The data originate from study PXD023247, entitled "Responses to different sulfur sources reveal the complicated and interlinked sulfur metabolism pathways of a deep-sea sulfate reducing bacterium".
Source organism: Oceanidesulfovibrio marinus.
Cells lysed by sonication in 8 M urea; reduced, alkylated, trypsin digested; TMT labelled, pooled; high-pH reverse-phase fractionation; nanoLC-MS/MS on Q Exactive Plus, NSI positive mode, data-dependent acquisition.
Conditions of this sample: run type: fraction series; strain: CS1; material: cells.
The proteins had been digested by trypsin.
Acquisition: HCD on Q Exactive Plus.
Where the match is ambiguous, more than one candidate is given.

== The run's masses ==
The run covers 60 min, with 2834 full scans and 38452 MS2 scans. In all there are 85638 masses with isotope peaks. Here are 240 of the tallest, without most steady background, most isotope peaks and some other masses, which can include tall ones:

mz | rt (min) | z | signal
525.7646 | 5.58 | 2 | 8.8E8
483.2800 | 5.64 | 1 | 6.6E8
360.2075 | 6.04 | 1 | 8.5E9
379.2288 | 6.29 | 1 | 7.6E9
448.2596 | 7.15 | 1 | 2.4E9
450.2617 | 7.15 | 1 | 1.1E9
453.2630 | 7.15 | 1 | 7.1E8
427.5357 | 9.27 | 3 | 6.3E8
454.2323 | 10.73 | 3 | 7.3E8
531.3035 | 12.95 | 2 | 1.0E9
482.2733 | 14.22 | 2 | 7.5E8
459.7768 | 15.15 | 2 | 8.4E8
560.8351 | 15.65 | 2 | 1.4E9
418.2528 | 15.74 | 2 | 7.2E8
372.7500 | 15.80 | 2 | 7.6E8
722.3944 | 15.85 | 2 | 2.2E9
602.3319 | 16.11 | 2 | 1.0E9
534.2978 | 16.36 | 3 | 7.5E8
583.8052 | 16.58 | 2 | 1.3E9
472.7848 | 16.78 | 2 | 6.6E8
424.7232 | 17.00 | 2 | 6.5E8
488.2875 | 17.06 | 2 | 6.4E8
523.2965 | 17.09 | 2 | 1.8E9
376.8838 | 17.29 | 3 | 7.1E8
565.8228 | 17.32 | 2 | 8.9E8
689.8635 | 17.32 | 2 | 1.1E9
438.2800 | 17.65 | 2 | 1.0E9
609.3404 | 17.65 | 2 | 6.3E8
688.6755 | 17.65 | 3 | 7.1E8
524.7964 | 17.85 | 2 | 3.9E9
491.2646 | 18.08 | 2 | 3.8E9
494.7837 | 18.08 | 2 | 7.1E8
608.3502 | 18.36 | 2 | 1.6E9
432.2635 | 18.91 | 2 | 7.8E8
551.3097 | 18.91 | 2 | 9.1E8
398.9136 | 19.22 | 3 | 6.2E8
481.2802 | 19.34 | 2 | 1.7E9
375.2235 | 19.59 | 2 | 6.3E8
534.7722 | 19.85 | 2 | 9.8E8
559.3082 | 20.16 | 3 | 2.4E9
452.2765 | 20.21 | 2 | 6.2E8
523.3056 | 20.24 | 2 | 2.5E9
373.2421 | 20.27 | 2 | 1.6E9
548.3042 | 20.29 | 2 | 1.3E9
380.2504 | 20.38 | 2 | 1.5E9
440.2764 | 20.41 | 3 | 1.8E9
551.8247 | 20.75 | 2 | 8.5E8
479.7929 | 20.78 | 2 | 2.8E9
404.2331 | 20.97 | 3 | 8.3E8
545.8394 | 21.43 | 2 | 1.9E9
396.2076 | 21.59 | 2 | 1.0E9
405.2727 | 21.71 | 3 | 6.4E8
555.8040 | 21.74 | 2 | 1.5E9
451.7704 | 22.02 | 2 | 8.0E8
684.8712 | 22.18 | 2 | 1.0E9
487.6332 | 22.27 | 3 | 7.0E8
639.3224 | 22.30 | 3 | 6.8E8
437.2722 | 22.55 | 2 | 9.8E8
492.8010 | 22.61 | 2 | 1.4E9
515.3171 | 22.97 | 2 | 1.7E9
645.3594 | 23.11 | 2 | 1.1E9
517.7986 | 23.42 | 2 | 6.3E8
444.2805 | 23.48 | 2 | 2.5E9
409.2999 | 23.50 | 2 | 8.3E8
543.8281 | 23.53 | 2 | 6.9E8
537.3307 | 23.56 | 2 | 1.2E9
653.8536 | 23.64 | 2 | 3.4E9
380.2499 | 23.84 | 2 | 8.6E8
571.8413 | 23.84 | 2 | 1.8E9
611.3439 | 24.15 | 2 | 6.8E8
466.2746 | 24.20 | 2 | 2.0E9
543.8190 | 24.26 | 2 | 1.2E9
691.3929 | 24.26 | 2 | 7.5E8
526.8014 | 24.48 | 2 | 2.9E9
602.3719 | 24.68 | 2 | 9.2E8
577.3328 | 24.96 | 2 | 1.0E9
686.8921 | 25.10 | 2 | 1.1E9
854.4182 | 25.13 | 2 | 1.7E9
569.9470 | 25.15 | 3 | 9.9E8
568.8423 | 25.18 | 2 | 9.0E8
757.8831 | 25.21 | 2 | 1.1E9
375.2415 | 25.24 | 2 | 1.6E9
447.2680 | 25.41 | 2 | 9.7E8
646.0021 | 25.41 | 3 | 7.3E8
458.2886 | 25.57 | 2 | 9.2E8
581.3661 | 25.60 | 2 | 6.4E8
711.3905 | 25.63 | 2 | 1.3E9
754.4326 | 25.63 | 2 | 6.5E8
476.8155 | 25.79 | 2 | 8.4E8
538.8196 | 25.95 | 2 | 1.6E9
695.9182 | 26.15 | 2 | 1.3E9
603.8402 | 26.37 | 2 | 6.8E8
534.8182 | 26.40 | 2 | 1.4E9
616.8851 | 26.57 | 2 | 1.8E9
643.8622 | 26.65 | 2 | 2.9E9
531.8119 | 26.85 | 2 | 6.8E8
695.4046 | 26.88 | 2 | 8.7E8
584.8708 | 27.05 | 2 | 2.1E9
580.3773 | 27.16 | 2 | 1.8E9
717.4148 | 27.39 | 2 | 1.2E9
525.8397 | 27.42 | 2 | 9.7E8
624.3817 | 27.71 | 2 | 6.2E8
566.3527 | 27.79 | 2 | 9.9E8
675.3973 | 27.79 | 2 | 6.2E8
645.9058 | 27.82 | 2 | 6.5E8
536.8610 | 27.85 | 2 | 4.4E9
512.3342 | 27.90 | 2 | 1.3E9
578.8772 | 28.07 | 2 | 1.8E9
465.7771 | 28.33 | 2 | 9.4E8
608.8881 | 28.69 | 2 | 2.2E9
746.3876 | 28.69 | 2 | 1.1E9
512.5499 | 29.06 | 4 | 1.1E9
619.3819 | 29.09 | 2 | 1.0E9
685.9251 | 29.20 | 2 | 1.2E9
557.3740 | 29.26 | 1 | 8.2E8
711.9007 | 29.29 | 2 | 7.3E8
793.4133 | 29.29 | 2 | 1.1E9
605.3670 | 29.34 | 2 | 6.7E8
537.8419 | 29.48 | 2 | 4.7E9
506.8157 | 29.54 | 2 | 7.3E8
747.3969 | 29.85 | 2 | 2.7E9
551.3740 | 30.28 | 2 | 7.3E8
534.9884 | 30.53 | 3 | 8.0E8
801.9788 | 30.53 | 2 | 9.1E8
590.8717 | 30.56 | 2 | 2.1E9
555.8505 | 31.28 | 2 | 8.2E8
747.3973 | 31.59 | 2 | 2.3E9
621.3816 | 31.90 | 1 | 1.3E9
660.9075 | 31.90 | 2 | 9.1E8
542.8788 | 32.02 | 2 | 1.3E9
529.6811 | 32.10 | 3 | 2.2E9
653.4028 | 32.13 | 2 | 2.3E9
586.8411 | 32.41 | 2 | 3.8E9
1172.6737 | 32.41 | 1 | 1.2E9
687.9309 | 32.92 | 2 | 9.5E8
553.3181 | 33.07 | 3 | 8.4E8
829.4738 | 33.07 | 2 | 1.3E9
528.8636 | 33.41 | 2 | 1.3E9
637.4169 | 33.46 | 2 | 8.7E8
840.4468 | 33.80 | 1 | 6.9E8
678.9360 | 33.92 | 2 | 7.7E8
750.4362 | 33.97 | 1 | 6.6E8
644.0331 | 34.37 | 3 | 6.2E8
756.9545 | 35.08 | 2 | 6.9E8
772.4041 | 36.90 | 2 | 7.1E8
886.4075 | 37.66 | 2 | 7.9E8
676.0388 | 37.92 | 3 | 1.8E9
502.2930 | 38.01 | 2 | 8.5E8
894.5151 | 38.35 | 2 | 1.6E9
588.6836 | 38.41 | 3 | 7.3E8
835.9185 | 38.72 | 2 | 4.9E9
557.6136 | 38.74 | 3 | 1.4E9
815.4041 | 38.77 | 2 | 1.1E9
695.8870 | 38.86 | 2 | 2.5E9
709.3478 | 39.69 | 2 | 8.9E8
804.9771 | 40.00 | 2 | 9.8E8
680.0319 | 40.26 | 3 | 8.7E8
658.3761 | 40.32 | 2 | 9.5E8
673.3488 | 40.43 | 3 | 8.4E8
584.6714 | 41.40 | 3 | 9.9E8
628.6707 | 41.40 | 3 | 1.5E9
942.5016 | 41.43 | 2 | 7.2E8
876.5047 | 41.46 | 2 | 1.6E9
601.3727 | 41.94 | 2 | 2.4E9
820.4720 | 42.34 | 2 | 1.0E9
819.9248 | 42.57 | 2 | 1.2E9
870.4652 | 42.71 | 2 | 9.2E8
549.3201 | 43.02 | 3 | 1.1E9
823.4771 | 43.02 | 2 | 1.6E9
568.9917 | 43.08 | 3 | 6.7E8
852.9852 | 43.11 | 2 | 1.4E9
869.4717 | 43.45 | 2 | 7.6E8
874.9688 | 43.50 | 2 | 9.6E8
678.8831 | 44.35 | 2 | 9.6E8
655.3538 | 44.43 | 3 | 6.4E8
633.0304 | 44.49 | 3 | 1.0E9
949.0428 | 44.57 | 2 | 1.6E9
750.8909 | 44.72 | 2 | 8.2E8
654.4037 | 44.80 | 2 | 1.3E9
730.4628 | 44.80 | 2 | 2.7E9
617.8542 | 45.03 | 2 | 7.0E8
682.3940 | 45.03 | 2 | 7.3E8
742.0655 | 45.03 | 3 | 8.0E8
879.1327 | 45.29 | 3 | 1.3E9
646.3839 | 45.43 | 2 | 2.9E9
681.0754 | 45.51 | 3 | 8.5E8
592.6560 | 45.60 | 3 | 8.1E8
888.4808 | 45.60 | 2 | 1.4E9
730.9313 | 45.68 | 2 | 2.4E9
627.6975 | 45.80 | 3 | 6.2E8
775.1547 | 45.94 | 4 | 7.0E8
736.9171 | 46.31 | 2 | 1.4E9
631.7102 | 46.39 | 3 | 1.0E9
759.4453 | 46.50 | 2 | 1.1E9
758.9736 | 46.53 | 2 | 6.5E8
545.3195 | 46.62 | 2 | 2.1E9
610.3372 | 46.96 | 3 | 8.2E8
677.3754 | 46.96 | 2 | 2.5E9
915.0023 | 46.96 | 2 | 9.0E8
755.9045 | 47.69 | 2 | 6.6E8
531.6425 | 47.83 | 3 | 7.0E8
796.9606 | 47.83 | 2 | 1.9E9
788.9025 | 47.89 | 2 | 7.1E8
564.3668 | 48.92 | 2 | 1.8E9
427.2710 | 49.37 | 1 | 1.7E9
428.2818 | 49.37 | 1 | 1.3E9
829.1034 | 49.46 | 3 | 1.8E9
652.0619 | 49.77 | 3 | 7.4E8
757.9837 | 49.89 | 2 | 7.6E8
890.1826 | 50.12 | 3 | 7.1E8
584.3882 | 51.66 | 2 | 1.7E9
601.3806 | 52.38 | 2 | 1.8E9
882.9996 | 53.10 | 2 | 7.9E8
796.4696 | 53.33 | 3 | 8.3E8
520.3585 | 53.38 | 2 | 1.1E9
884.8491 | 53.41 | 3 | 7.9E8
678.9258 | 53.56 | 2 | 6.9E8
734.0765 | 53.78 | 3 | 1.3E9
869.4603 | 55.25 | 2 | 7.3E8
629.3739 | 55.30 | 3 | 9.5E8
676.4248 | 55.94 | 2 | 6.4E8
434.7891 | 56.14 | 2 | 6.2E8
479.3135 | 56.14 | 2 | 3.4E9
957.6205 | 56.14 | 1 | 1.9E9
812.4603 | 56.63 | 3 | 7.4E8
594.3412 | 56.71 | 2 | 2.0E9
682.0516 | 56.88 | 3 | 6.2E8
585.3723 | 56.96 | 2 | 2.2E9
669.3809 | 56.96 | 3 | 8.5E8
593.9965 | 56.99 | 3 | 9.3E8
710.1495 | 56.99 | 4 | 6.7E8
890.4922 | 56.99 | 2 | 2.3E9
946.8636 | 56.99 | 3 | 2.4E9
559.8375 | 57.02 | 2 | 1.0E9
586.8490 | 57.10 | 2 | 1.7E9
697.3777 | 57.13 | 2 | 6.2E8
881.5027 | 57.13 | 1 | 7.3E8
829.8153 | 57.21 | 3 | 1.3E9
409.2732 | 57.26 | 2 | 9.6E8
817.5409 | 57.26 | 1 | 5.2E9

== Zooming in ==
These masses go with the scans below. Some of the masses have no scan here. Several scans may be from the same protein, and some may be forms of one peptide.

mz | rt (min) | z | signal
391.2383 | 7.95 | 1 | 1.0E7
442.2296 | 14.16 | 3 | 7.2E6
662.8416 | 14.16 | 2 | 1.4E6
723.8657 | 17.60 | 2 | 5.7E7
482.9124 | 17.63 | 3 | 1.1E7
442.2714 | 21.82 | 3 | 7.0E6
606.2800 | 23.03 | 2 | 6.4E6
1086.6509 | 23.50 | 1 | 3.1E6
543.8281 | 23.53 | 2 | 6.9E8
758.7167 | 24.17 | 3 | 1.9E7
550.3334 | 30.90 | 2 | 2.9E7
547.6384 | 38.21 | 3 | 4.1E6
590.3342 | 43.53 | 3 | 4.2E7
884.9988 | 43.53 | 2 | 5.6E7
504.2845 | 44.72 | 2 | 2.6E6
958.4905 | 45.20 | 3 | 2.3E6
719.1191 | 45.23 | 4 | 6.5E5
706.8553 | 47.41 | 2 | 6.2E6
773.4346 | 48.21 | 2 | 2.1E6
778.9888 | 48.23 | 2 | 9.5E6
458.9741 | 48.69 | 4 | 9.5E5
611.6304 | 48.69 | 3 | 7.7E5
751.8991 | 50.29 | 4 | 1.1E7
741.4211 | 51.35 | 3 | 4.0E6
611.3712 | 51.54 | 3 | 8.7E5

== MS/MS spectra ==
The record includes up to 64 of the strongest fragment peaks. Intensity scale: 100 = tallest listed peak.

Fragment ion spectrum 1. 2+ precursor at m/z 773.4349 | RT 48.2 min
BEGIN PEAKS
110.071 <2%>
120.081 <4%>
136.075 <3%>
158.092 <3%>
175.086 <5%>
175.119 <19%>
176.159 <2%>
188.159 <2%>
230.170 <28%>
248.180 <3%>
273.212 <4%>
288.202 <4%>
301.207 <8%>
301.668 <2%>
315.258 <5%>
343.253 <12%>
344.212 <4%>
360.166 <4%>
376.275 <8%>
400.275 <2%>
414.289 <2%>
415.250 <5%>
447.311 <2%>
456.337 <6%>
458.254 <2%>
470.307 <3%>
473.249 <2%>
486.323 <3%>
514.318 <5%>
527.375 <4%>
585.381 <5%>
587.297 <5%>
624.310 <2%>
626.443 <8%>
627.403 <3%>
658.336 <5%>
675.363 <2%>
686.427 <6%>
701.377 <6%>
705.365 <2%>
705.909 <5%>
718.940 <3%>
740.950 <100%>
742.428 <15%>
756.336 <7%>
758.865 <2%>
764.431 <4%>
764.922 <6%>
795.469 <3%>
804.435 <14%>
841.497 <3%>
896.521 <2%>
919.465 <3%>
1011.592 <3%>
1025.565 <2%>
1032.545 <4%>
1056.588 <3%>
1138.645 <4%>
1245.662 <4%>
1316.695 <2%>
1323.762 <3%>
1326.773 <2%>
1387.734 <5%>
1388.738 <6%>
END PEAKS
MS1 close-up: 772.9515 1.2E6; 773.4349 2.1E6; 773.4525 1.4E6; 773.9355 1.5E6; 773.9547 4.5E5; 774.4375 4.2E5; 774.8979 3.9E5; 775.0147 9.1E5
Possible identities: {"[+229.1629]-ANVLDVSQLW[+15.9949]R": "more likely than not"}
From: 3-isopropylmalate dehydrogenase (leuB, A0A6P1ZGP7), if the peptide is right
Fragment annotation:
y1 175.119
y5 705.365
y6 804.435
y7 919.465
y8 1032.545
y10 1245.662
b1 301.207
b2 415.250
b3 514.318
b4 627.403
b5 742.428
b6 841.497
b8 1056.588
y1-NH3 158.092
y2-NH3 360.166
y3-NH3 473.249
a1 273.212
a3 486.323
prec-H2O^2+ 764.431
prec-NH3^2+ 764.922
tag ion 230.170

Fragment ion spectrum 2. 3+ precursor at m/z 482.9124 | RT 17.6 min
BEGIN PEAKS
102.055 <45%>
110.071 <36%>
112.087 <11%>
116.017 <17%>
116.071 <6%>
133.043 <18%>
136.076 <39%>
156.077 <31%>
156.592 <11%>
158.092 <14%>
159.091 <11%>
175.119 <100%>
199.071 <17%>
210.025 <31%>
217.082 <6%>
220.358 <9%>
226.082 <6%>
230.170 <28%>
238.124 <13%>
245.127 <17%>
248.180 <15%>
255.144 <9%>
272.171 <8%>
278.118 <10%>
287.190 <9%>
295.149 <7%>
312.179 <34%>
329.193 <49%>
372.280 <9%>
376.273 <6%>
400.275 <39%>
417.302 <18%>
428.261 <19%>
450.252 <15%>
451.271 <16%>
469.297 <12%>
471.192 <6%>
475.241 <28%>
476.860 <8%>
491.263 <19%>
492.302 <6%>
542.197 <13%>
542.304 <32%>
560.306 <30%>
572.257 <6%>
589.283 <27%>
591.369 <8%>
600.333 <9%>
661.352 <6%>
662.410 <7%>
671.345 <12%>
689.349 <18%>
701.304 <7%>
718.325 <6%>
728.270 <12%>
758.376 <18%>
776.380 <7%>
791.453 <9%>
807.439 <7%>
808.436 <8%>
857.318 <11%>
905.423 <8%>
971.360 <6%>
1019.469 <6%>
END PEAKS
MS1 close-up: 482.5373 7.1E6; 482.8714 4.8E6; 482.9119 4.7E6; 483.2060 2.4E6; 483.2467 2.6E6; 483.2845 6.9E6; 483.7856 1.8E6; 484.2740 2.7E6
Possible identities: {"[+229.1629]-GLC[+57.0215]ESENVGPR": "almost certain"}
From: Isomerase (E8L03_14880, A0ABX6NIW5)
Fragment annotation:
y1 175.119
y2 272.171
y3 329.193
y4 428.261
y5 542.304
y6 671.345
y7 758.376
b1 287.190
b2 400.275
b3 560.306
b4 689.349
b5 776.380
b6 905.423
b7 1019.469
y1-NH3 158.092
y2-NH3 255.144
y10-NH3^2+ 572.257
a2 372.280
a4 661.352
imm(E) 102.055
imm(R-NH3) 112.087
imm(C(cam)) 133.043
tag ion 230.170

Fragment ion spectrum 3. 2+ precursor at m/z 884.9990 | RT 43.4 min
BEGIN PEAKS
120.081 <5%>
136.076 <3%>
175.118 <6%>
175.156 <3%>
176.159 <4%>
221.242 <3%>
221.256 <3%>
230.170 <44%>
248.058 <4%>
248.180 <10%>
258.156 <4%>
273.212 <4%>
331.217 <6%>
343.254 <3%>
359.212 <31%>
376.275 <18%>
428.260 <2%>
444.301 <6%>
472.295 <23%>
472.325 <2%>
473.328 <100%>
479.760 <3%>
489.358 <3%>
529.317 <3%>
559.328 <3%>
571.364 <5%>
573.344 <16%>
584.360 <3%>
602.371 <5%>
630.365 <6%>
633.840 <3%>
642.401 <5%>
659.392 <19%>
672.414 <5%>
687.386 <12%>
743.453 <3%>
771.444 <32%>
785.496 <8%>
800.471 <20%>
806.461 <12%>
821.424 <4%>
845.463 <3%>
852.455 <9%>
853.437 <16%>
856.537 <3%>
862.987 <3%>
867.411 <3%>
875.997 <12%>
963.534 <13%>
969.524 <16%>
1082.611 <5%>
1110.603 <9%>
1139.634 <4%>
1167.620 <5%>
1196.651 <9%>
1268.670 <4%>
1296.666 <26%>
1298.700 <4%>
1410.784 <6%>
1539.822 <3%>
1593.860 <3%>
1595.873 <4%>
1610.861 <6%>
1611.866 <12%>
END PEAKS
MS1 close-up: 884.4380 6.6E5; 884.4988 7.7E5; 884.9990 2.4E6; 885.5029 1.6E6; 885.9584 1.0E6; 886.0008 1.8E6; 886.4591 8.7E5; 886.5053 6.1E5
Possible identities: {"[+229.1629]-ELTGGIYFGEPK[+229.1629]": "almost certain"}
From: 3-isopropylmalate dehydrogenase (leuB, A0A6P1ZGP7)
Fragment annotation:
y1 376.275
y2 473.328
y3 602.371
y4 659.392
y5 806.461
y6 969.524
y7 1082.611
y8 1139.634
y9 1196.651
y11 1410.784
b1 359.212
b2 472.295
b3 573.344
b4 630.365
b5 687.386
b6 800.471
b7 963.534
b8 1110.603
b9 1167.620
b10 1296.666
y3-H2O 584.360
a1 331.217
a2 444.301
a10 1268.670
prec-H2O^2+ 875.997
imm(F) 120.081
imm(Y) 136.076
tag ion 230.170

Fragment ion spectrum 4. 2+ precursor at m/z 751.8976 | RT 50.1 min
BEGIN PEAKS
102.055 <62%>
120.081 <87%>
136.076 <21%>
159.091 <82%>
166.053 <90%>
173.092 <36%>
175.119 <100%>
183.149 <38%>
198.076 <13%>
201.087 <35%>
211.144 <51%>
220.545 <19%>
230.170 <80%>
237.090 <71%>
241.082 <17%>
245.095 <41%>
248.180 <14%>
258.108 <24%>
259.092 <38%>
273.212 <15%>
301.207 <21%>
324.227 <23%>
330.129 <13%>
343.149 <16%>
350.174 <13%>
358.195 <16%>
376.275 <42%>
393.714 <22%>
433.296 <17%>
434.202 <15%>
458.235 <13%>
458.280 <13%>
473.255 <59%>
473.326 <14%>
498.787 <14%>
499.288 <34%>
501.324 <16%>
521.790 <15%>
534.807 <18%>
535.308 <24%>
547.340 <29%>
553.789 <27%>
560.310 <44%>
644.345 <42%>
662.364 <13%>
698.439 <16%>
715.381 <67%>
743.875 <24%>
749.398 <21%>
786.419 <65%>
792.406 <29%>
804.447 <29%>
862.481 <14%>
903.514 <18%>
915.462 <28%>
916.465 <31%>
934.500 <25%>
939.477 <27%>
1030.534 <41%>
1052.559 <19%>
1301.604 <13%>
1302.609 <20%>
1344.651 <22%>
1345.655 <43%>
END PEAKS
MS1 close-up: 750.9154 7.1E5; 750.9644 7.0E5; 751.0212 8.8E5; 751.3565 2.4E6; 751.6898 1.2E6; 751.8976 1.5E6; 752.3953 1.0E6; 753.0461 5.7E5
Possible identities: {"[+229.1629]-AGDTAFFIFER": "almost certain"}
From: Glycoside hydrolase family 15 protein (DQK91_07505, A0A6P1ZJR6)
Fragment annotation:
y1 175.119
y8 1030.534
b1 301.207
b3 473.255
b6 792.406
b7 939.477
b8 1052.559
y3-NH3 434.202
a1 273.212
imm(E) 102.055
imm(F) 120.081
tag ion 230.170

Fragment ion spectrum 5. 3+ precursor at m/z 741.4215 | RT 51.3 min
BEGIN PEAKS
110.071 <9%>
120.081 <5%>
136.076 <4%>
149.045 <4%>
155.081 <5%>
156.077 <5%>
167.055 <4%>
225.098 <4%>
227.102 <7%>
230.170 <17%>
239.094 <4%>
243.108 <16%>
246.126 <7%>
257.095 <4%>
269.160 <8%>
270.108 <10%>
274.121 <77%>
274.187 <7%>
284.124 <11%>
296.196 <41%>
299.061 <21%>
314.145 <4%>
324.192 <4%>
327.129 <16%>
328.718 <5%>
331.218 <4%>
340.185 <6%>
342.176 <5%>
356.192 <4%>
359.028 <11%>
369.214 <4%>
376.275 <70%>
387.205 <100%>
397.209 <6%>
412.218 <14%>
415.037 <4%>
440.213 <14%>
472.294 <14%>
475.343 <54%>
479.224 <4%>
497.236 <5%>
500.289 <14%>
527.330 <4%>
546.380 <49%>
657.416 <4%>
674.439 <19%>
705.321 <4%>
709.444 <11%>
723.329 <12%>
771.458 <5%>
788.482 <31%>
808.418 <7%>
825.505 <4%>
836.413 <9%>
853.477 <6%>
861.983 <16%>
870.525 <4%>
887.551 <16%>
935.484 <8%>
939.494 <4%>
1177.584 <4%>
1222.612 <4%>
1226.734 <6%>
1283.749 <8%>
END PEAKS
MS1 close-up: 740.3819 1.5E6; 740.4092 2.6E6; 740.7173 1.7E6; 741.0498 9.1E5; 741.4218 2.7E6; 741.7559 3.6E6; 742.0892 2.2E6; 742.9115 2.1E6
Possible identities: {"LC[+57.0215]LIPGDGIGPEIVNQAVK[+229.1629]": "almost certain"}
From: 3-isopropylmalate dehydrogenase (leuB, A0A6P1ZGP7)
Fragment annotation:
y1 376.275
y2 475.343
y3 546.380
y4 674.439
y5 788.482
y6 887.551
y9 1226.734
y10 1283.749
y15^2+ 861.983
b2 274.121
b3 387.205
b4 500.289
b9 939.494
b12 1222.612
y4-NH3 657.416
y5-NH3 771.458
y6-NH3 870.525
a2 246.126
a4 472.294
internal PG 155.081
internal PE 227.102
internal NQ 243.108
internal PGD 270.108
internal GPE 284.124
internal NQA 314.145
internal PGDG 327.129
internal PEI 340.185
internal VNQ 342.176
internal IGPE 397.209
internal PGDGI 440.213
internal PGDGIG 497.236
tag ion 230.170

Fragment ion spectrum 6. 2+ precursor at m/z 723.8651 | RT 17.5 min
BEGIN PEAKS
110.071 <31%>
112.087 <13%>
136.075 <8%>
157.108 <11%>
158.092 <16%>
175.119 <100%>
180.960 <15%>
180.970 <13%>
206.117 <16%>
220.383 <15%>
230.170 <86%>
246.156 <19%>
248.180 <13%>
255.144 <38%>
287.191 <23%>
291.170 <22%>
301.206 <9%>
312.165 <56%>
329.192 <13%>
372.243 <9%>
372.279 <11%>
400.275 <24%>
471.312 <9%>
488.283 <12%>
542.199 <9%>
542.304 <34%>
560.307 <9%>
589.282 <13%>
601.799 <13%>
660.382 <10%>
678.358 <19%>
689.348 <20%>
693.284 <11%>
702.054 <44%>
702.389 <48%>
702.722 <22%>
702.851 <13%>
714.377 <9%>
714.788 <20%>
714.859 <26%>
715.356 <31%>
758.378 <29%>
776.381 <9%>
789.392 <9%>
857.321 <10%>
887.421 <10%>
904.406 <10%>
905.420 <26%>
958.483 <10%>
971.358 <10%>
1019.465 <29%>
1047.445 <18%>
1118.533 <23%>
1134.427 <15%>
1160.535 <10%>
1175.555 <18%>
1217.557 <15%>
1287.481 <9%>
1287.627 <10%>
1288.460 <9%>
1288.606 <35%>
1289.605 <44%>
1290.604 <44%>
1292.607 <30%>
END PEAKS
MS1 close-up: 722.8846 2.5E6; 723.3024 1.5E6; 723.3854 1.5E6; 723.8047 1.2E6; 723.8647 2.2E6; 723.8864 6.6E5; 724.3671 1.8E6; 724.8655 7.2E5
Same neutral mass as scan 2, at another charge and at about the same time. Shared peaks include that scan's b4, b5, b6, b7, y1, y3, y5 and y7.
Possible identities: {"[+229.1629]-GLC[+57.0215]ESENVGPR": "almost certain"}
From: Isomerase (E8L03_14880, A0ABX6NIW5)
Fragment annotation:
y1 175.119
y3 329.192
y5 542.304
y7 758.378
y8 887.421
y9 1047.445
y10 1160.535
b1 287.191
b2 400.275
b3 560.307
b4 689.348
b5 776.381
b6 905.420
b7 1019.465
b8 1118.533
b9 1175.555
y1-H2O 157.108
y1-NH3 158.092
y2-NH3 255.144
y3-NH3 312.165
a2 372.279
prec-H2O^2+ 714.859
prec-NH3^2+ 715.356
imm(R-NH3) 112.087
tag ion 230.170

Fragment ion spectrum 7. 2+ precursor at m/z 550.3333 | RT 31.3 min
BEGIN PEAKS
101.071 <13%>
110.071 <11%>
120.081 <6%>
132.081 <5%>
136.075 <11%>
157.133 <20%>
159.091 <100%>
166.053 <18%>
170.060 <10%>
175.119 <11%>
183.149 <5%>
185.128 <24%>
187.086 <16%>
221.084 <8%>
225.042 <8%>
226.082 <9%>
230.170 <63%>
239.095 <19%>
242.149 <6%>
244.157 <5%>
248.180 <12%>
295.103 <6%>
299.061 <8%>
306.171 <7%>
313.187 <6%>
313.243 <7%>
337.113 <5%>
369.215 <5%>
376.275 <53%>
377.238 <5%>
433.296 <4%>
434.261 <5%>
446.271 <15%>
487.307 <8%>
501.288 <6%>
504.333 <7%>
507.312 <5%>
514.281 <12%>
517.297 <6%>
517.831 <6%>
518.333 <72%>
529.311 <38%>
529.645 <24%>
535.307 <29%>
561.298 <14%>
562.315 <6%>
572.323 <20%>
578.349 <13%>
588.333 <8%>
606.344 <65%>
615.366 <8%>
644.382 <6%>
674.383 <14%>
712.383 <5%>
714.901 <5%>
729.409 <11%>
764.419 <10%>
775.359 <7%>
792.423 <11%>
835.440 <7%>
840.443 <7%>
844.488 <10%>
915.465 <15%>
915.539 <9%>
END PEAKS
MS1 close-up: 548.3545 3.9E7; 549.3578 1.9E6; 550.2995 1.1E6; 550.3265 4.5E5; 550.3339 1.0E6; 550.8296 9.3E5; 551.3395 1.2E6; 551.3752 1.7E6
Possible identities: {"LAAGLIDGTIR": "highly likely"}
From: DUF1311 domain-containing protein (E8L03_16810, A0ABX6NJU2)
Fragment annotation:
y1 175.119
y4 446.271
y5 561.298
y6 674.383
y8 844.488
b2 185.128
b4 313.187
a2 157.133

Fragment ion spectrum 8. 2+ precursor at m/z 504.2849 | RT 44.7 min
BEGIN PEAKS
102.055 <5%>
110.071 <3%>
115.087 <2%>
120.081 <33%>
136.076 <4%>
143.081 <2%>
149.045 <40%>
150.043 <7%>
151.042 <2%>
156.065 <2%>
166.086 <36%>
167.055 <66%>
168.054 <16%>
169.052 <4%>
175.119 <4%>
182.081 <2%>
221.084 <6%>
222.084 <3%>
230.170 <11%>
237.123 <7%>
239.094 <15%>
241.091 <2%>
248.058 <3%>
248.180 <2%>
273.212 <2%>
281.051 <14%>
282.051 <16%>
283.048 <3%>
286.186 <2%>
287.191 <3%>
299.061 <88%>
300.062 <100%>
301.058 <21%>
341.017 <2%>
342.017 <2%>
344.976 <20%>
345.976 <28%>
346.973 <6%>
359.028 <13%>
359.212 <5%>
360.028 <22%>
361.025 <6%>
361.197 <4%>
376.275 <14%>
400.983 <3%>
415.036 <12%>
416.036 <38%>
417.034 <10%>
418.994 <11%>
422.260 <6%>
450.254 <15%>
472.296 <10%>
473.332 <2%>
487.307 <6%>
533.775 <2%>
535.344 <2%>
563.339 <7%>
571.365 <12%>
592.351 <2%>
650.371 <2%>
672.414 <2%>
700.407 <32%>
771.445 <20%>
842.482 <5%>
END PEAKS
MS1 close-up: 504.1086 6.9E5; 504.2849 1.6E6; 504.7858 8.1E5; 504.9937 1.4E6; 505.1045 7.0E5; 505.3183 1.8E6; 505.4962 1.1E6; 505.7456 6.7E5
Possible identities: {"[+229.1629]-ELVEAAF": "almost certain"}
From: ABC transporter ATP-binding protein (E8L03_05595, A0ABX6NCV2)
Fragment annotation:
y1 166.086
y2 237.123
b1 359.212
b2 472.296
b3 571.365
b4 700.407
b5 771.445
b6 842.482
a4 672.414
imm(E) 102.055
imm(F) 120.081
tag ion 230.170

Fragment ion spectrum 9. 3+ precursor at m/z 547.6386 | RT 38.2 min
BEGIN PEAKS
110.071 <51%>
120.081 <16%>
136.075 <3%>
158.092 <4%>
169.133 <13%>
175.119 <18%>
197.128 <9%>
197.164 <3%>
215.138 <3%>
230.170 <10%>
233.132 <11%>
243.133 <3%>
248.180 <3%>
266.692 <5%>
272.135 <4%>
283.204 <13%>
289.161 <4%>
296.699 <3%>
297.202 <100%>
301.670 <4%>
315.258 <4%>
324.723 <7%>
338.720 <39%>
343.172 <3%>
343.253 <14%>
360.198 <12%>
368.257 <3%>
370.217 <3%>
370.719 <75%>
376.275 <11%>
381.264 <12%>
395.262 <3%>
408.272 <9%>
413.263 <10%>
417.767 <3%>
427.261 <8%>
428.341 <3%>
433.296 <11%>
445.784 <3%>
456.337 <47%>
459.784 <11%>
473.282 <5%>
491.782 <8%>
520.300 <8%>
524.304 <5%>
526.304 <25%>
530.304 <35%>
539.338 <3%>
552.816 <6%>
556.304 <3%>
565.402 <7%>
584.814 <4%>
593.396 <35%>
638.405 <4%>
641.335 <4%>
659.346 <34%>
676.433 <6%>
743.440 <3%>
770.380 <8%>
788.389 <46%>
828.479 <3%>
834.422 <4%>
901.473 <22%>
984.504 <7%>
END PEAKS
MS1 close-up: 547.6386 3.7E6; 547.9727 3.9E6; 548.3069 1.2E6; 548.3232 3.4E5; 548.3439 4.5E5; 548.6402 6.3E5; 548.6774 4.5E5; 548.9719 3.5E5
Possible identities: {"[+229.1629]-ILHM[+15.9949]IEEGLANR": "almost certain"}
From: P-type Zn(2+) transporter (E8L03_08685, A0ABX6NEG3)
Fragment annotation:
y1 175.119
y2 289.161
y3 360.198
y4 473.282
y5 530.304
y6 659.346
y7 788.389
y8 901.473
b1 343.253
b2 456.337
b3 593.396
b3^2+ 297.202
b4^2+ 370.719
b5^2+ 427.261
b6^2+ 491.782
b7^2+ 556.304
b8^2+ 584.814
y1-NH3 158.092
y2-NH3 272.135
y3-NH3 343.172
y6-H2O 641.335
y7-H2O 770.380
y9-CH4SO 984.504
b4-CH4SO 676.433
a1 315.258
a2 428.341
a3 565.402
prec-CH4SO^3+ 526.304
internal IE-CO 215.138
internal IE 243.133
imm(H) 110.071
tag ion 230.170

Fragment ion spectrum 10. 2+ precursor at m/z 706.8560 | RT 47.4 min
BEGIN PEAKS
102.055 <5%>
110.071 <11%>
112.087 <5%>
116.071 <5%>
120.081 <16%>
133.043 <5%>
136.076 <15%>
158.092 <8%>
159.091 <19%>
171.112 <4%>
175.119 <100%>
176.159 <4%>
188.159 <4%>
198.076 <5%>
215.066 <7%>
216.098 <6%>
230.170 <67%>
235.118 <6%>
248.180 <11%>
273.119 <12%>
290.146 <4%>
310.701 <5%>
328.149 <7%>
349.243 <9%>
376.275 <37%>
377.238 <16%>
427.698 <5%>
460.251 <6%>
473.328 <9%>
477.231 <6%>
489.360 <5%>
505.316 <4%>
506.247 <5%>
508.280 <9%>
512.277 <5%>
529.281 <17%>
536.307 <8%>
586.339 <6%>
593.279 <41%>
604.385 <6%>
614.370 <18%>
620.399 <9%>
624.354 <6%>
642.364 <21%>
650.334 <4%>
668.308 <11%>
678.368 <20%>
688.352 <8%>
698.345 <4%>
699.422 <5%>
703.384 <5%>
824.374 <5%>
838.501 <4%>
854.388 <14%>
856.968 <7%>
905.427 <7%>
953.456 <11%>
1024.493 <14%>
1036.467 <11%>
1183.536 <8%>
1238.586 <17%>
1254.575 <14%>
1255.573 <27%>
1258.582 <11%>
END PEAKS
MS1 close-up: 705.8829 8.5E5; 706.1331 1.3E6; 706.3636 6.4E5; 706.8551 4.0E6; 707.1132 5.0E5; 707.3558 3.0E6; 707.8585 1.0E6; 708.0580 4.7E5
Possible identities: {"[+229.1629]-FMC[+57.0215]WVAVDR": "almost certain"}
From: Glycoside hydrolase family 15 protein (DQK91_07505, A0A6P1ZJR6)
Fragment annotation:
y1 175.119
y2 290.146
y4 460.251
y7 905.427
y8 1036.467
b1 377.238
b2 508.280
b3 668.308
b4 854.388
b5 953.456
b6 1024.493
b8 1238.586
y1-NH3 158.092
y2-NH3 273.119
a1 349.243
prec-NH3^2+ 698.345
imm(R-NH3) 112.087
imm(F) 120.081
imm(C(cam)) 133.043
imm(W) 159.091
tag ion 230.170

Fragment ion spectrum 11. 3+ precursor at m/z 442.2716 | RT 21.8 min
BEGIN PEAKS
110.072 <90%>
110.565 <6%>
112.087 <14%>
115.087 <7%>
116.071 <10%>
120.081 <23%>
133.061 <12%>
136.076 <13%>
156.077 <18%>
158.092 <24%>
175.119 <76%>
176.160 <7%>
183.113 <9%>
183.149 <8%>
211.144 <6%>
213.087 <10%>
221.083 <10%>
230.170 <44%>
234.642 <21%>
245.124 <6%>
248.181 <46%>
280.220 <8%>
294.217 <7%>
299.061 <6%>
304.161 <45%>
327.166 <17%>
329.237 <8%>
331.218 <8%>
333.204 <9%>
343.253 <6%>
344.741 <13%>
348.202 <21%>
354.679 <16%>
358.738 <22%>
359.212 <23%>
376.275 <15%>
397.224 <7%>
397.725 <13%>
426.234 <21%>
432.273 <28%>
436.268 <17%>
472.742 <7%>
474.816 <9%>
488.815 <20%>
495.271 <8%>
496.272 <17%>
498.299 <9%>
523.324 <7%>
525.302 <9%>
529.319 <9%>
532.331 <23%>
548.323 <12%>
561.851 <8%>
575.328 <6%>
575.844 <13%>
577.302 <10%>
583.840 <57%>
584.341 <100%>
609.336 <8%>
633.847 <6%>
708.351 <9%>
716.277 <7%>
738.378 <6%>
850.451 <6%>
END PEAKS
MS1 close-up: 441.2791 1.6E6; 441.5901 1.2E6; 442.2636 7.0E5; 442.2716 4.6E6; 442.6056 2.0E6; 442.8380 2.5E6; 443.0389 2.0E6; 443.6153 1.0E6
Possible identities: {"[+229.1629]-K[+229.1629]EFLSSR": "almost certain"}
From: Glycoside hydrolase family 15 protein (DQK91_07505, A0A6P1ZJR6)
Fragment annotation:
y1 175.119
y5 609.336
y6 738.378
b1^2+ 294.217
b2^2+ 358.738
b3^2+ 432.273
b4^2+ 488.815
b5^2+ 532.331
b6^2+ 575.844
y1-NH3 158.092
y2-NH3 245.124
b5-H2O^2+ 523.324
prec-H2O^3+ 436.268
imm(R-NH3) 112.087
imm(F) 120.081
tag ion 230.170

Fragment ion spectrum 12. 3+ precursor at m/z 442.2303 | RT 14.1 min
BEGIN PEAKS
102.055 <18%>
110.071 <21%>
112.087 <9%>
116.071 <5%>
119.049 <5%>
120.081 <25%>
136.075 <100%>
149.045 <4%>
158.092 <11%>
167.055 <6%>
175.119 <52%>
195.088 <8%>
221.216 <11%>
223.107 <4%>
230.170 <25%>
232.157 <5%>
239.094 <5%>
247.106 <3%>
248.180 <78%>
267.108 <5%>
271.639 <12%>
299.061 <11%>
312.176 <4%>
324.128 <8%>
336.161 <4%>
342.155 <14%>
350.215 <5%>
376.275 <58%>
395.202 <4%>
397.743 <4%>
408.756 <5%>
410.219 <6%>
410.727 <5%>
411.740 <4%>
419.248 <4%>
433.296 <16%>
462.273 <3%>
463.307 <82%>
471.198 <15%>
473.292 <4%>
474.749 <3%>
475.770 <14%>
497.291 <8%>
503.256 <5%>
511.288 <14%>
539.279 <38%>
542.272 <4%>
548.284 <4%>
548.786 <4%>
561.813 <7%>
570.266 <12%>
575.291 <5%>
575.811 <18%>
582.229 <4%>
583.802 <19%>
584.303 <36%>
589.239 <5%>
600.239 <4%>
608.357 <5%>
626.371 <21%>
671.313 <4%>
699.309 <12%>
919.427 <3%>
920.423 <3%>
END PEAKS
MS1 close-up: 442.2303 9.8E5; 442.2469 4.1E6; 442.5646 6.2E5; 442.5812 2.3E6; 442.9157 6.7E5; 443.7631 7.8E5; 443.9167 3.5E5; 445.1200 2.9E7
Possible identities: {"FGHEVEYSK[+229.1629]": "almost certain"}
From: 3-isopropylmalate dehydrogenase (leuB, A0A6P1ZGP7)
Fragment annotation:
y1 376.275
y2 463.307
y2^2+ 232.157
y3 626.371
b3 342.155
b4 471.198
b5 570.266
b6 699.309
y3-H2O 608.357
a5 542.272
a6 671.313
internal GH 195.088
internal HE 267.108
internal GHE 324.128
imm(E) 102.055
imm(H) 110.071
imm(F) 120.081
imm(Y) 136.075
tag ion 230.170

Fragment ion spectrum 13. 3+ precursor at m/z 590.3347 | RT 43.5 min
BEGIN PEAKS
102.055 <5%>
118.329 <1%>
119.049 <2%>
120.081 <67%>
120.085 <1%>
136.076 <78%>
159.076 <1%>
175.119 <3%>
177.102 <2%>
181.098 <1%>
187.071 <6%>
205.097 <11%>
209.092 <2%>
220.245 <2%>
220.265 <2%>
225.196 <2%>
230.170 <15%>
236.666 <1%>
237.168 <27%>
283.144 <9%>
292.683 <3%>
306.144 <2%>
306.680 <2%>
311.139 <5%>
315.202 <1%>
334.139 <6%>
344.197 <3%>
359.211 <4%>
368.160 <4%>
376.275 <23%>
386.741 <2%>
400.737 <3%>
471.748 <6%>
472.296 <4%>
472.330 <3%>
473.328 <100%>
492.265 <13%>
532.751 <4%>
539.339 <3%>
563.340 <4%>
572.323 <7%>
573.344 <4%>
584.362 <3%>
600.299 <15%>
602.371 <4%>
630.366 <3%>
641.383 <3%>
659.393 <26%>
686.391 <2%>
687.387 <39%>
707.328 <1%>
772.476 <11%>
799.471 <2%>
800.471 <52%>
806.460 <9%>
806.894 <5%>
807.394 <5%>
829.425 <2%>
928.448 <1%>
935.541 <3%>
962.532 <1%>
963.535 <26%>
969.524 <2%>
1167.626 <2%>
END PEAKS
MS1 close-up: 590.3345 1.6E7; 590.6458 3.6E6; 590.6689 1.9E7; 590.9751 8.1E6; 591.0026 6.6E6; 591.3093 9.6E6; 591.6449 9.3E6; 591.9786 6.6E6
The same neutral mass as scan 3, in a different charge state and at about the same time. Shared peaks include scan 3's b7, b9, y1, y2, y3, y4, y5 and y6.
Possible identities: {"[+229.1629]-ELTGGIYFGEPK[+229.1629]": "almost certain"}
From: 3-isopropylmalate dehydrogenase (leuB, A0A6P1ZGP7)
Fragment annotation:
y1 376.275
y2 473.328
y2^2+ 237.168
y3 602.371
y4 659.393
y5 806.460
y6 969.524
b1 359.211
b2 472.296
b3 573.344
b4 630.366
b5 687.387
b6 800.471
b7 963.535
b9 1167.626
y3-H2O 584.362
y3-H2O^2+ 292.683
y4-H2O 641.383
a6 772.476
a7 935.541
internal TG 159.076
internal FG-CO 177.102
internal GE 187.071
internal FG 205.097
internal YF-CO 283.144
internal YF 311.139
internal FGE 334.139
internal YFG 368.160
imm(E) 102.055
imm(F) 120.081
imm(Y) 136.076
tag ion 230.170

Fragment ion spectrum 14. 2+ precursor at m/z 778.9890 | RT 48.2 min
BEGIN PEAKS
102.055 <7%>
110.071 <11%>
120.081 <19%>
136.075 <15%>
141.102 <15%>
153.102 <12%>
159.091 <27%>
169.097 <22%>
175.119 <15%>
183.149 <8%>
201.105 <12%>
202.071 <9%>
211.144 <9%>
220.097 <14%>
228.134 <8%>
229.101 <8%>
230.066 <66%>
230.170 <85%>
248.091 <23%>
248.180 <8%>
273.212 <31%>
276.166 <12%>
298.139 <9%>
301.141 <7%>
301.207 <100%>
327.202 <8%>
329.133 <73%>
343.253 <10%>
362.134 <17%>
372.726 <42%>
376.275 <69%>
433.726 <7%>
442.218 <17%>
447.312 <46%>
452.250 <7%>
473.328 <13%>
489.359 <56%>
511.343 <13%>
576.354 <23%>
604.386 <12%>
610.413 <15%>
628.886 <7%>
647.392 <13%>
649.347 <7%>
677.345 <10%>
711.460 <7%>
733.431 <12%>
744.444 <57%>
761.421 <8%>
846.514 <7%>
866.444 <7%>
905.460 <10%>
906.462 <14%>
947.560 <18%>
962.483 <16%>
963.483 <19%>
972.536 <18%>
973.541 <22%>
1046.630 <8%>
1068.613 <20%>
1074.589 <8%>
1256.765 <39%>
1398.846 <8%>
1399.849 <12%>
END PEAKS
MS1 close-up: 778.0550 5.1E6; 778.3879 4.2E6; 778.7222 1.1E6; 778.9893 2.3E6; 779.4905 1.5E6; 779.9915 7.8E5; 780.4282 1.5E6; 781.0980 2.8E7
Possible identities: {"[+229.1629]-APIVTIEDLK[+229.1629]": "almost certain"}
From: ABC transporter ATP-binding protein (E8L03_05595, A0ABX6NCV2)
Fragment annotation:
y1 376.275
y2 489.359
y3 604.386
y4 733.431
y5 846.514
y6 947.560
y7 1046.630
y9 1256.765
y9^2+ 628.886
b1 301.207
b3 511.343
b4 610.413
b5 711.460
b8 1068.613
a1 273.212
imm(E) 102.055
tag ion 230.170

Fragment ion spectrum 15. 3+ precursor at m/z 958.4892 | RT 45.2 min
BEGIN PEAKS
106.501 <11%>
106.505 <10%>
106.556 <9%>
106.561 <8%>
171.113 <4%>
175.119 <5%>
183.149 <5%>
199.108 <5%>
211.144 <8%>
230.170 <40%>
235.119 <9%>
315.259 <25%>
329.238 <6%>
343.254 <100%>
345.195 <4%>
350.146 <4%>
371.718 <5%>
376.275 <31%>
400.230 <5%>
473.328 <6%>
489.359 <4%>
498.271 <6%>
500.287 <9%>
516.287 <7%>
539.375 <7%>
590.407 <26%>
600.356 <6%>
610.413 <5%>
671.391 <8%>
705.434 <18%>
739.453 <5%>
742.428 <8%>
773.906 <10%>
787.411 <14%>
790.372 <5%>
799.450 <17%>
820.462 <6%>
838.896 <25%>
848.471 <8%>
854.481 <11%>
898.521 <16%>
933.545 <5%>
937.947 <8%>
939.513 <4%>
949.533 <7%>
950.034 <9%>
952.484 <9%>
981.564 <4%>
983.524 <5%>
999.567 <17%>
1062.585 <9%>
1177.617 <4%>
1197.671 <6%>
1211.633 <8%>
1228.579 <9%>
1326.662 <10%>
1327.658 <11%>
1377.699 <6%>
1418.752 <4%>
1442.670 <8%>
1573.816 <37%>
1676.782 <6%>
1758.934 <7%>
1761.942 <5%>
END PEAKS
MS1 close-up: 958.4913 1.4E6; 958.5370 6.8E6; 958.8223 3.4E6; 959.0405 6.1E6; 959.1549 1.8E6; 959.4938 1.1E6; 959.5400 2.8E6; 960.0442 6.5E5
Possible identities: {"[+229.1629]-VAAEAAGVTPTPHDVC[+57.0215]EYFLGQGVR": "almost certain"}
From: P-type Zn(2+) transporter (E8L03_08685, A0ABX6NEG3)
Fragment annotation:
y1 175.119
y5 516.287
y8 939.513
y10 1228.579
y11 1327.658
y12 1442.670
y13^2+ 790.372
y14 1676.782
y14^2+ 838.896
y16^2+ 937.947
b1 329.238
b4 600.356
b5 671.391
b6 742.428
b7 799.450
b8 898.521
b9 999.567
b11 1197.671
b14^2+ 773.906
b9-H2O 981.564
prec-H2O^3+ 952.484
internal PHD 350.146
tag ion 230.170

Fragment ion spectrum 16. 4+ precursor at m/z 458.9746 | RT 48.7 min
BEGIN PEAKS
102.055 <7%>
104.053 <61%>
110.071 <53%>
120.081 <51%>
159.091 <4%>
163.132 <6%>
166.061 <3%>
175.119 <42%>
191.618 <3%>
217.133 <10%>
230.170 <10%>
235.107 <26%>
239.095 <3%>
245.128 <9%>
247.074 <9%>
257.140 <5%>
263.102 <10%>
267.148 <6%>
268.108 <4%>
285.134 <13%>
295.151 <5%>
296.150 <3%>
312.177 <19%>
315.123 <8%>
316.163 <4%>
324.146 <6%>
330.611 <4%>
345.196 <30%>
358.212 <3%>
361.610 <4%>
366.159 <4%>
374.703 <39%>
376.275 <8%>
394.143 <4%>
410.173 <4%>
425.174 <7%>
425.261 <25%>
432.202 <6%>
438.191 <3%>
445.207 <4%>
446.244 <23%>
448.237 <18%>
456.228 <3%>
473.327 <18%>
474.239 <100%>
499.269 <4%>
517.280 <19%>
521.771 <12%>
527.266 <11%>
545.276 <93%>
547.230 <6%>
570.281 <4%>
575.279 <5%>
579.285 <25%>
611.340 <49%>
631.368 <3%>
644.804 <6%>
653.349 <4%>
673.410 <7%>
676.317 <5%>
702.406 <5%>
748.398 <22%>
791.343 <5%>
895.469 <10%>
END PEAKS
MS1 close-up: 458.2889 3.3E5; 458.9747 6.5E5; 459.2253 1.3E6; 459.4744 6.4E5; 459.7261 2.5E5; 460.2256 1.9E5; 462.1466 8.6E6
Possible identities: {"[+229.1629]-DEAMDFFHWLHR": "almost certain"}
From: Glycoside hydrolase family 15 protein (DQK91_07505, A0A6P1ZJR6)
Fragment annotation:
y1 175.119
y2 312.177
y3 425.261
y4 611.340
y5 748.398
y5^2+ 374.703
y6 895.469
y6^2+ 448.237
y7^2+ 521.771
y8^2+ 579.285
y9^2+ 644.804
b1 345.196
b2 474.239
b3 545.276
b4 676.317
b5 791.343
y2-NH3 295.151
y8-H2O^2+ 570.281
b2-H2O 456.228
b3-H2O 527.266
a2 446.244
a3 517.280
internal DF-CO 235.107
internal MD 247.074
internal FH-CO 257.140
internal DF 263.102
internal FH 285.134
internal HW-CO 296.150
internal HW 324.146
internal MDF 394.143
internal DFF 410.173
internal FFH 432.202
internal DFFH 547.230
imm(E) 102.055
imm(M) 104.053
imm(H) 110.071
imm(F) 120.081
imm(W) 159.091
tag ion 230.170

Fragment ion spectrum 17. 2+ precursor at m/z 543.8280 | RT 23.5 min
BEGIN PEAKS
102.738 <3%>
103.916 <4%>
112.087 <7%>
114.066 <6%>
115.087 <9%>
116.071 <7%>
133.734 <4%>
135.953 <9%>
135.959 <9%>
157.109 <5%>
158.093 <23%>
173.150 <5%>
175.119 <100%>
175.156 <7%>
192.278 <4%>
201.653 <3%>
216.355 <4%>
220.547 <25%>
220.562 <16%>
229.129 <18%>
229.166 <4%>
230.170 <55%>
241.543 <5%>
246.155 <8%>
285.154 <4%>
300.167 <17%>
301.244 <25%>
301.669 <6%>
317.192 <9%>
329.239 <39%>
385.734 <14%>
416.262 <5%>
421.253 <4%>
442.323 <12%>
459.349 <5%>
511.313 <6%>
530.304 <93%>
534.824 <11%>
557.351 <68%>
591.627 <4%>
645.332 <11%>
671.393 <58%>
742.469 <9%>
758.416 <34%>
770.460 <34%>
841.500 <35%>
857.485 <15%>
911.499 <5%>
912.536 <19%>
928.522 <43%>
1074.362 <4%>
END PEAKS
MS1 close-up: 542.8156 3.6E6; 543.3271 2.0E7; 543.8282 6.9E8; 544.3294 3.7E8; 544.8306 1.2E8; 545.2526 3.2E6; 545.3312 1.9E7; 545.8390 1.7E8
Possible identities: {"[+229.1629]-VLDNVAAR": "almost certain"}
From: 3-isopropylmalate dehydrogenase (leuB, A0A6P1ZGP7)
Fragment annotation:
y1 175.119
y2 246.155
y3 317.192
y4 416.262
y5 530.304
y6 645.332
y7 758.416
b1 329.239
b2 442.323
b3 557.351
b4 671.393
b5 770.460
b6 841.500
b7 912.536
y1-H2O 157.109
y1-NH3 158.093
y2-NH3 229.129
y3-NH3 300.167
a1 301.244
a5 742.469
prec-H2O^2+ 534.824
internal NVA 285.154
imm(R-NH3) 112.087
tag ion 230.170

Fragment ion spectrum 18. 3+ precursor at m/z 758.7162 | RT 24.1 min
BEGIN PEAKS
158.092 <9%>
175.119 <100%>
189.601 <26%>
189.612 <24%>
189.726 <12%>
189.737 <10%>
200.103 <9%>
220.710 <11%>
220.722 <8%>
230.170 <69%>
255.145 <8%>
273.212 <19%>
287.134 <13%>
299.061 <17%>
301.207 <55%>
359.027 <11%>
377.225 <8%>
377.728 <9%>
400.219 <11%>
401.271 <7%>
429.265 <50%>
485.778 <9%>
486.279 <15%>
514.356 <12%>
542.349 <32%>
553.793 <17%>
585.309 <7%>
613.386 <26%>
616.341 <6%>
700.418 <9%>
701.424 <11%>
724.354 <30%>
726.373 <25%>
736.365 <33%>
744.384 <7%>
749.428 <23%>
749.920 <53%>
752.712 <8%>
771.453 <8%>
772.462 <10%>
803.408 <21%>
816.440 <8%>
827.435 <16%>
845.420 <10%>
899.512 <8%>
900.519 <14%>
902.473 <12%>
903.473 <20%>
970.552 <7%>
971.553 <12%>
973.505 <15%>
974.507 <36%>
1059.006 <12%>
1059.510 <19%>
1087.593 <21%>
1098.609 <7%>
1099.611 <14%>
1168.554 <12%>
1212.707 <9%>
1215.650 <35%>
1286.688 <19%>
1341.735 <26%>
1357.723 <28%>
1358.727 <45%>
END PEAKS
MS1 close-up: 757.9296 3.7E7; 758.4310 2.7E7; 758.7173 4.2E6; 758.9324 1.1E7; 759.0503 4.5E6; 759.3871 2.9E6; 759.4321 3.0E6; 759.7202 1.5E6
Possible identities: {"[+229.1629]-TGSAQEFRPEDIEAQGGPR": "highly likely"}
From: Isomerase (E8L03_14880, A0ABX6NIW5)
Fragment annotation:
y1 175.119
y6 585.309
y8 827.435
y11 1168.554
y13^2+ 736.365
b6 803.408
b8^2+ 553.793
b11^2+ 724.354
b13^2+ 845.420
y1-NH3 158.092
y2-NH3 255.145
prec-H2O^3+ 752.712
internal SAQ 287.134
tag ion 230.170
Likely also present: [+229.1629]-AQLASAQAQLER, 2+, precursor 757.93. Ions: b2 429.265, b3 542.349, b4 613.386, y5 616.341, b5 700.418, b6 771.453, b7 899.512, y8 902.473, b8 970.552, y9 973.505, b9 1098.609

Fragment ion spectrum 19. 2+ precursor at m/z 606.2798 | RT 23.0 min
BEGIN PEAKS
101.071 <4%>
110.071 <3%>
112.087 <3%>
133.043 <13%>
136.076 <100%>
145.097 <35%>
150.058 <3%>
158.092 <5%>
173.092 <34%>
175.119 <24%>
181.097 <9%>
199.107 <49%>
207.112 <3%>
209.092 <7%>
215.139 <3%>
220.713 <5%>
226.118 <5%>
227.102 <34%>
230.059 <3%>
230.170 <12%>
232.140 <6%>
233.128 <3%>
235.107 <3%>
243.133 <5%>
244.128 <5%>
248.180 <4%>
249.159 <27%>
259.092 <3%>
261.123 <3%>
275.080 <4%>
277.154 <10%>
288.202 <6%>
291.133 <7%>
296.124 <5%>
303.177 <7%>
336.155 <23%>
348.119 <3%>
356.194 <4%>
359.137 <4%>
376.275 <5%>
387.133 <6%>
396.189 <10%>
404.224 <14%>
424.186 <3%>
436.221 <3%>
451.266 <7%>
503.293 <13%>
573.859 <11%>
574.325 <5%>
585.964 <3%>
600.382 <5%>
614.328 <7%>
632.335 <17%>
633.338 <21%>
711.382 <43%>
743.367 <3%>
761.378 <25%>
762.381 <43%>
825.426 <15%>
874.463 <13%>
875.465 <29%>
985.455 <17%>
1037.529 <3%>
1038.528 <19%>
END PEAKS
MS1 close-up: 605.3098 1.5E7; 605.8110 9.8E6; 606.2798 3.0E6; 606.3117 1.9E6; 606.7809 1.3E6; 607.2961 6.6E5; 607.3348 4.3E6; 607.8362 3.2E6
Possible identities: no confident match

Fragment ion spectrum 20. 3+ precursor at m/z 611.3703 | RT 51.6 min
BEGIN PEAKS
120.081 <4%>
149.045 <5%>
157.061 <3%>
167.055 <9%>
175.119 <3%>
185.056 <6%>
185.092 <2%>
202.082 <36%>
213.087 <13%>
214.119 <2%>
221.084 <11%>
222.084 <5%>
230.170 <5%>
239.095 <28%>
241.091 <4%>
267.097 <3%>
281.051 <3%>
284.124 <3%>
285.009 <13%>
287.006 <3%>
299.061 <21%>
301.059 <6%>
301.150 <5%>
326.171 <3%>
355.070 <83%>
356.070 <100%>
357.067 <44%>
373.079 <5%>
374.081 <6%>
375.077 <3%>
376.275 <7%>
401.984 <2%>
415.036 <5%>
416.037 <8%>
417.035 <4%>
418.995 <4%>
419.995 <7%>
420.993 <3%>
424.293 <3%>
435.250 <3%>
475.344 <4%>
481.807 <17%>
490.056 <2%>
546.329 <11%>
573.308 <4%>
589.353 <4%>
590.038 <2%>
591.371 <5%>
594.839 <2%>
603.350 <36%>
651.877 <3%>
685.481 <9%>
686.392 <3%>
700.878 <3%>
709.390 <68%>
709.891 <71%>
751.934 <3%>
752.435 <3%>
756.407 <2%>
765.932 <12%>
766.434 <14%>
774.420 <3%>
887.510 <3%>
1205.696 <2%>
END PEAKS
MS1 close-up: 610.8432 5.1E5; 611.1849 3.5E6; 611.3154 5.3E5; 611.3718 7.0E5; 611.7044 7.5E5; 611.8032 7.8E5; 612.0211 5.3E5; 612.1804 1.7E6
Possible identities: {"[+229.1629]-AVDASTLLM[+15.9949]PLVK[+229.1629]": "highly likely"}
From: Glycoside hydrolase family 15 protein (DQK91_07505, A0A6P1ZJR6)
Fragment annotation:
y1 376.275
y2 475.344
y4 685.481
b6 774.420
b7 887.510
b6-H2O 756.407
prec-CH4SO^3+ 590.038
tag ion 230.170

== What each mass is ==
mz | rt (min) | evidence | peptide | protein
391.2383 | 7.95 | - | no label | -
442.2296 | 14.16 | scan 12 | FGHEVEYSK[+229.1629] | leuB
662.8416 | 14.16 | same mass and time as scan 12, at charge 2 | FGHEVEYSK[+229.1629] | leuB
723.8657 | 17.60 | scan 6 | [+229.1629]-GLC[+57.0215]ESENVGPR | Isomerase (A0ABX6NIW5)
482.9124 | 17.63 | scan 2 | [+229.1629]-GLC[+57.0215]ESENVGPR | Isomerase (A0ABX6NIW5)
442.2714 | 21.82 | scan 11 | [+229.1629]-K[+229.1629]EFLSSR | Glycoside hydrolase family 15 protein (A0A6P1ZJR6)
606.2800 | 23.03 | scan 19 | no label | -
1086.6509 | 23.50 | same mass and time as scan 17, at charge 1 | [+229.1629]-VLDNVAAR | leuB
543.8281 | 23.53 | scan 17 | [+229.1629]-VLDNVAAR | leuB
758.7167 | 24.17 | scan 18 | [+229.1629]-TGSAQEFRPEDIEAQGGPR | Isomerase (A0ABX6NIW5)
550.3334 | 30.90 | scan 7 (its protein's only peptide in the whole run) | LAAGLIDGTIR | DUF1311 domain-containing protein (A0ABX6NJU2) (rests on one peptide)
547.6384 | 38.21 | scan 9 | [+229.1629]-ILHM[+15.9949]IEEGLANR | P-type Zn(2+) transporter (A0ABX6NEG3)
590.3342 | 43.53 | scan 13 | [+229.1629]-ELTGGIYFGEPK[+229.1629] | leuB
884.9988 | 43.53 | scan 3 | [+229.1629]-ELTGGIYFGEPK[+229.1629] | leuB
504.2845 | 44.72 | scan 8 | [+229.1629]-ELVEAAF | ABC transporter ATP-binding protein (A0ABX6NCV2)
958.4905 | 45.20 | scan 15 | [+229.1629]-VAAEAAGVTPTPHDVC[+57.0215]EYFLGQGVR | P-type Zn(2+) transporter (A0ABX6NEG3)
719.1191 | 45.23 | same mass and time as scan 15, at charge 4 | [+229.1629]-VAAEAAGVTPTPHDVC[+57.0215]EYFLGQGVR | P-type Zn(2+) transporter (A0ABX6NEG3)
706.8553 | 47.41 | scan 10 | [+229.1629]-FMC[+57.0215]WVAVDR | Glycoside hydrolase family 15 protein (A0A6P1ZJR6)
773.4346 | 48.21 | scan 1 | [+229.1629]-ANVLDVSQLW[+15.9949]R (uncertain) | leuB, if the peptide is right
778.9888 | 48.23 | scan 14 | [+229.1629]-APIVTIEDLK[+229.1629] | ABC transporter ATP-binding protein (A0ABX6NCV2)
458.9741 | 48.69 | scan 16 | [+229.1629]-DEAMDFFHWLHR | Glycoside hydrolase family 15 protein (A0A6P1ZJR6)
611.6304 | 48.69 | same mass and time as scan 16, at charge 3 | [+229.1629]-DEAMDFFHWLHR | Glycoside hydrolase family 15 protein (A0A6P1ZJR6)
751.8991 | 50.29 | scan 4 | [+229.1629]-AGDTAFFIFER | Glycoside hydrolase family 15 protein (A0A6P1ZJR6)
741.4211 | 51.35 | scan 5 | LC[+57.0215]LIPGDGIGPEIVNQAVK[+229.1629] | leuB
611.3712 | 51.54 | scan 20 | [+229.1629]-AVDASTLLM[+15.9949]PLVK[+229.1629] | Glycoside hydrolase family 15 protein (A0A6P1ZJR6)

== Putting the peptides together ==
- Scans 2, 6 and 18: 2 peptides of Isomerase (E8L03_14880, A0ABX6NIW5). These scans cover residues 11-21 and 162-180 of its 318 residues.
- Scans 3, 5, 12, 13 and 17: 4 peptides of 3-isopropylmalate dehydrogenase (leuB, A0A6P1ZGP7). These scans cover residues 5-40 and 136-147 of its 358 residues. Scan 1 may belong here too.
- Scans 4, 10, 11, 16 and 20: 5 peptides of Glycoside hydrolase family 15 protein (DQK91_07505, A0A6P1ZJR6). These scans cover residues 180-190, 293-304, 410-425 and 473-485 of its 621 residues.
- Scans 8 and 14: 2 peptides of ABC transporter ATP-binding protein (E8L03_05595, A0ABX6NCV2). These scans cover residues 2-11 and 521-527 of its 540 residues.
- Scans 9 and 15: 2 peptides of P-type Zn(2+) transporter (E8L03_08685, A0ABX6NEG3). These scans cover residues 321-332 and 467-491 of its 730 residues.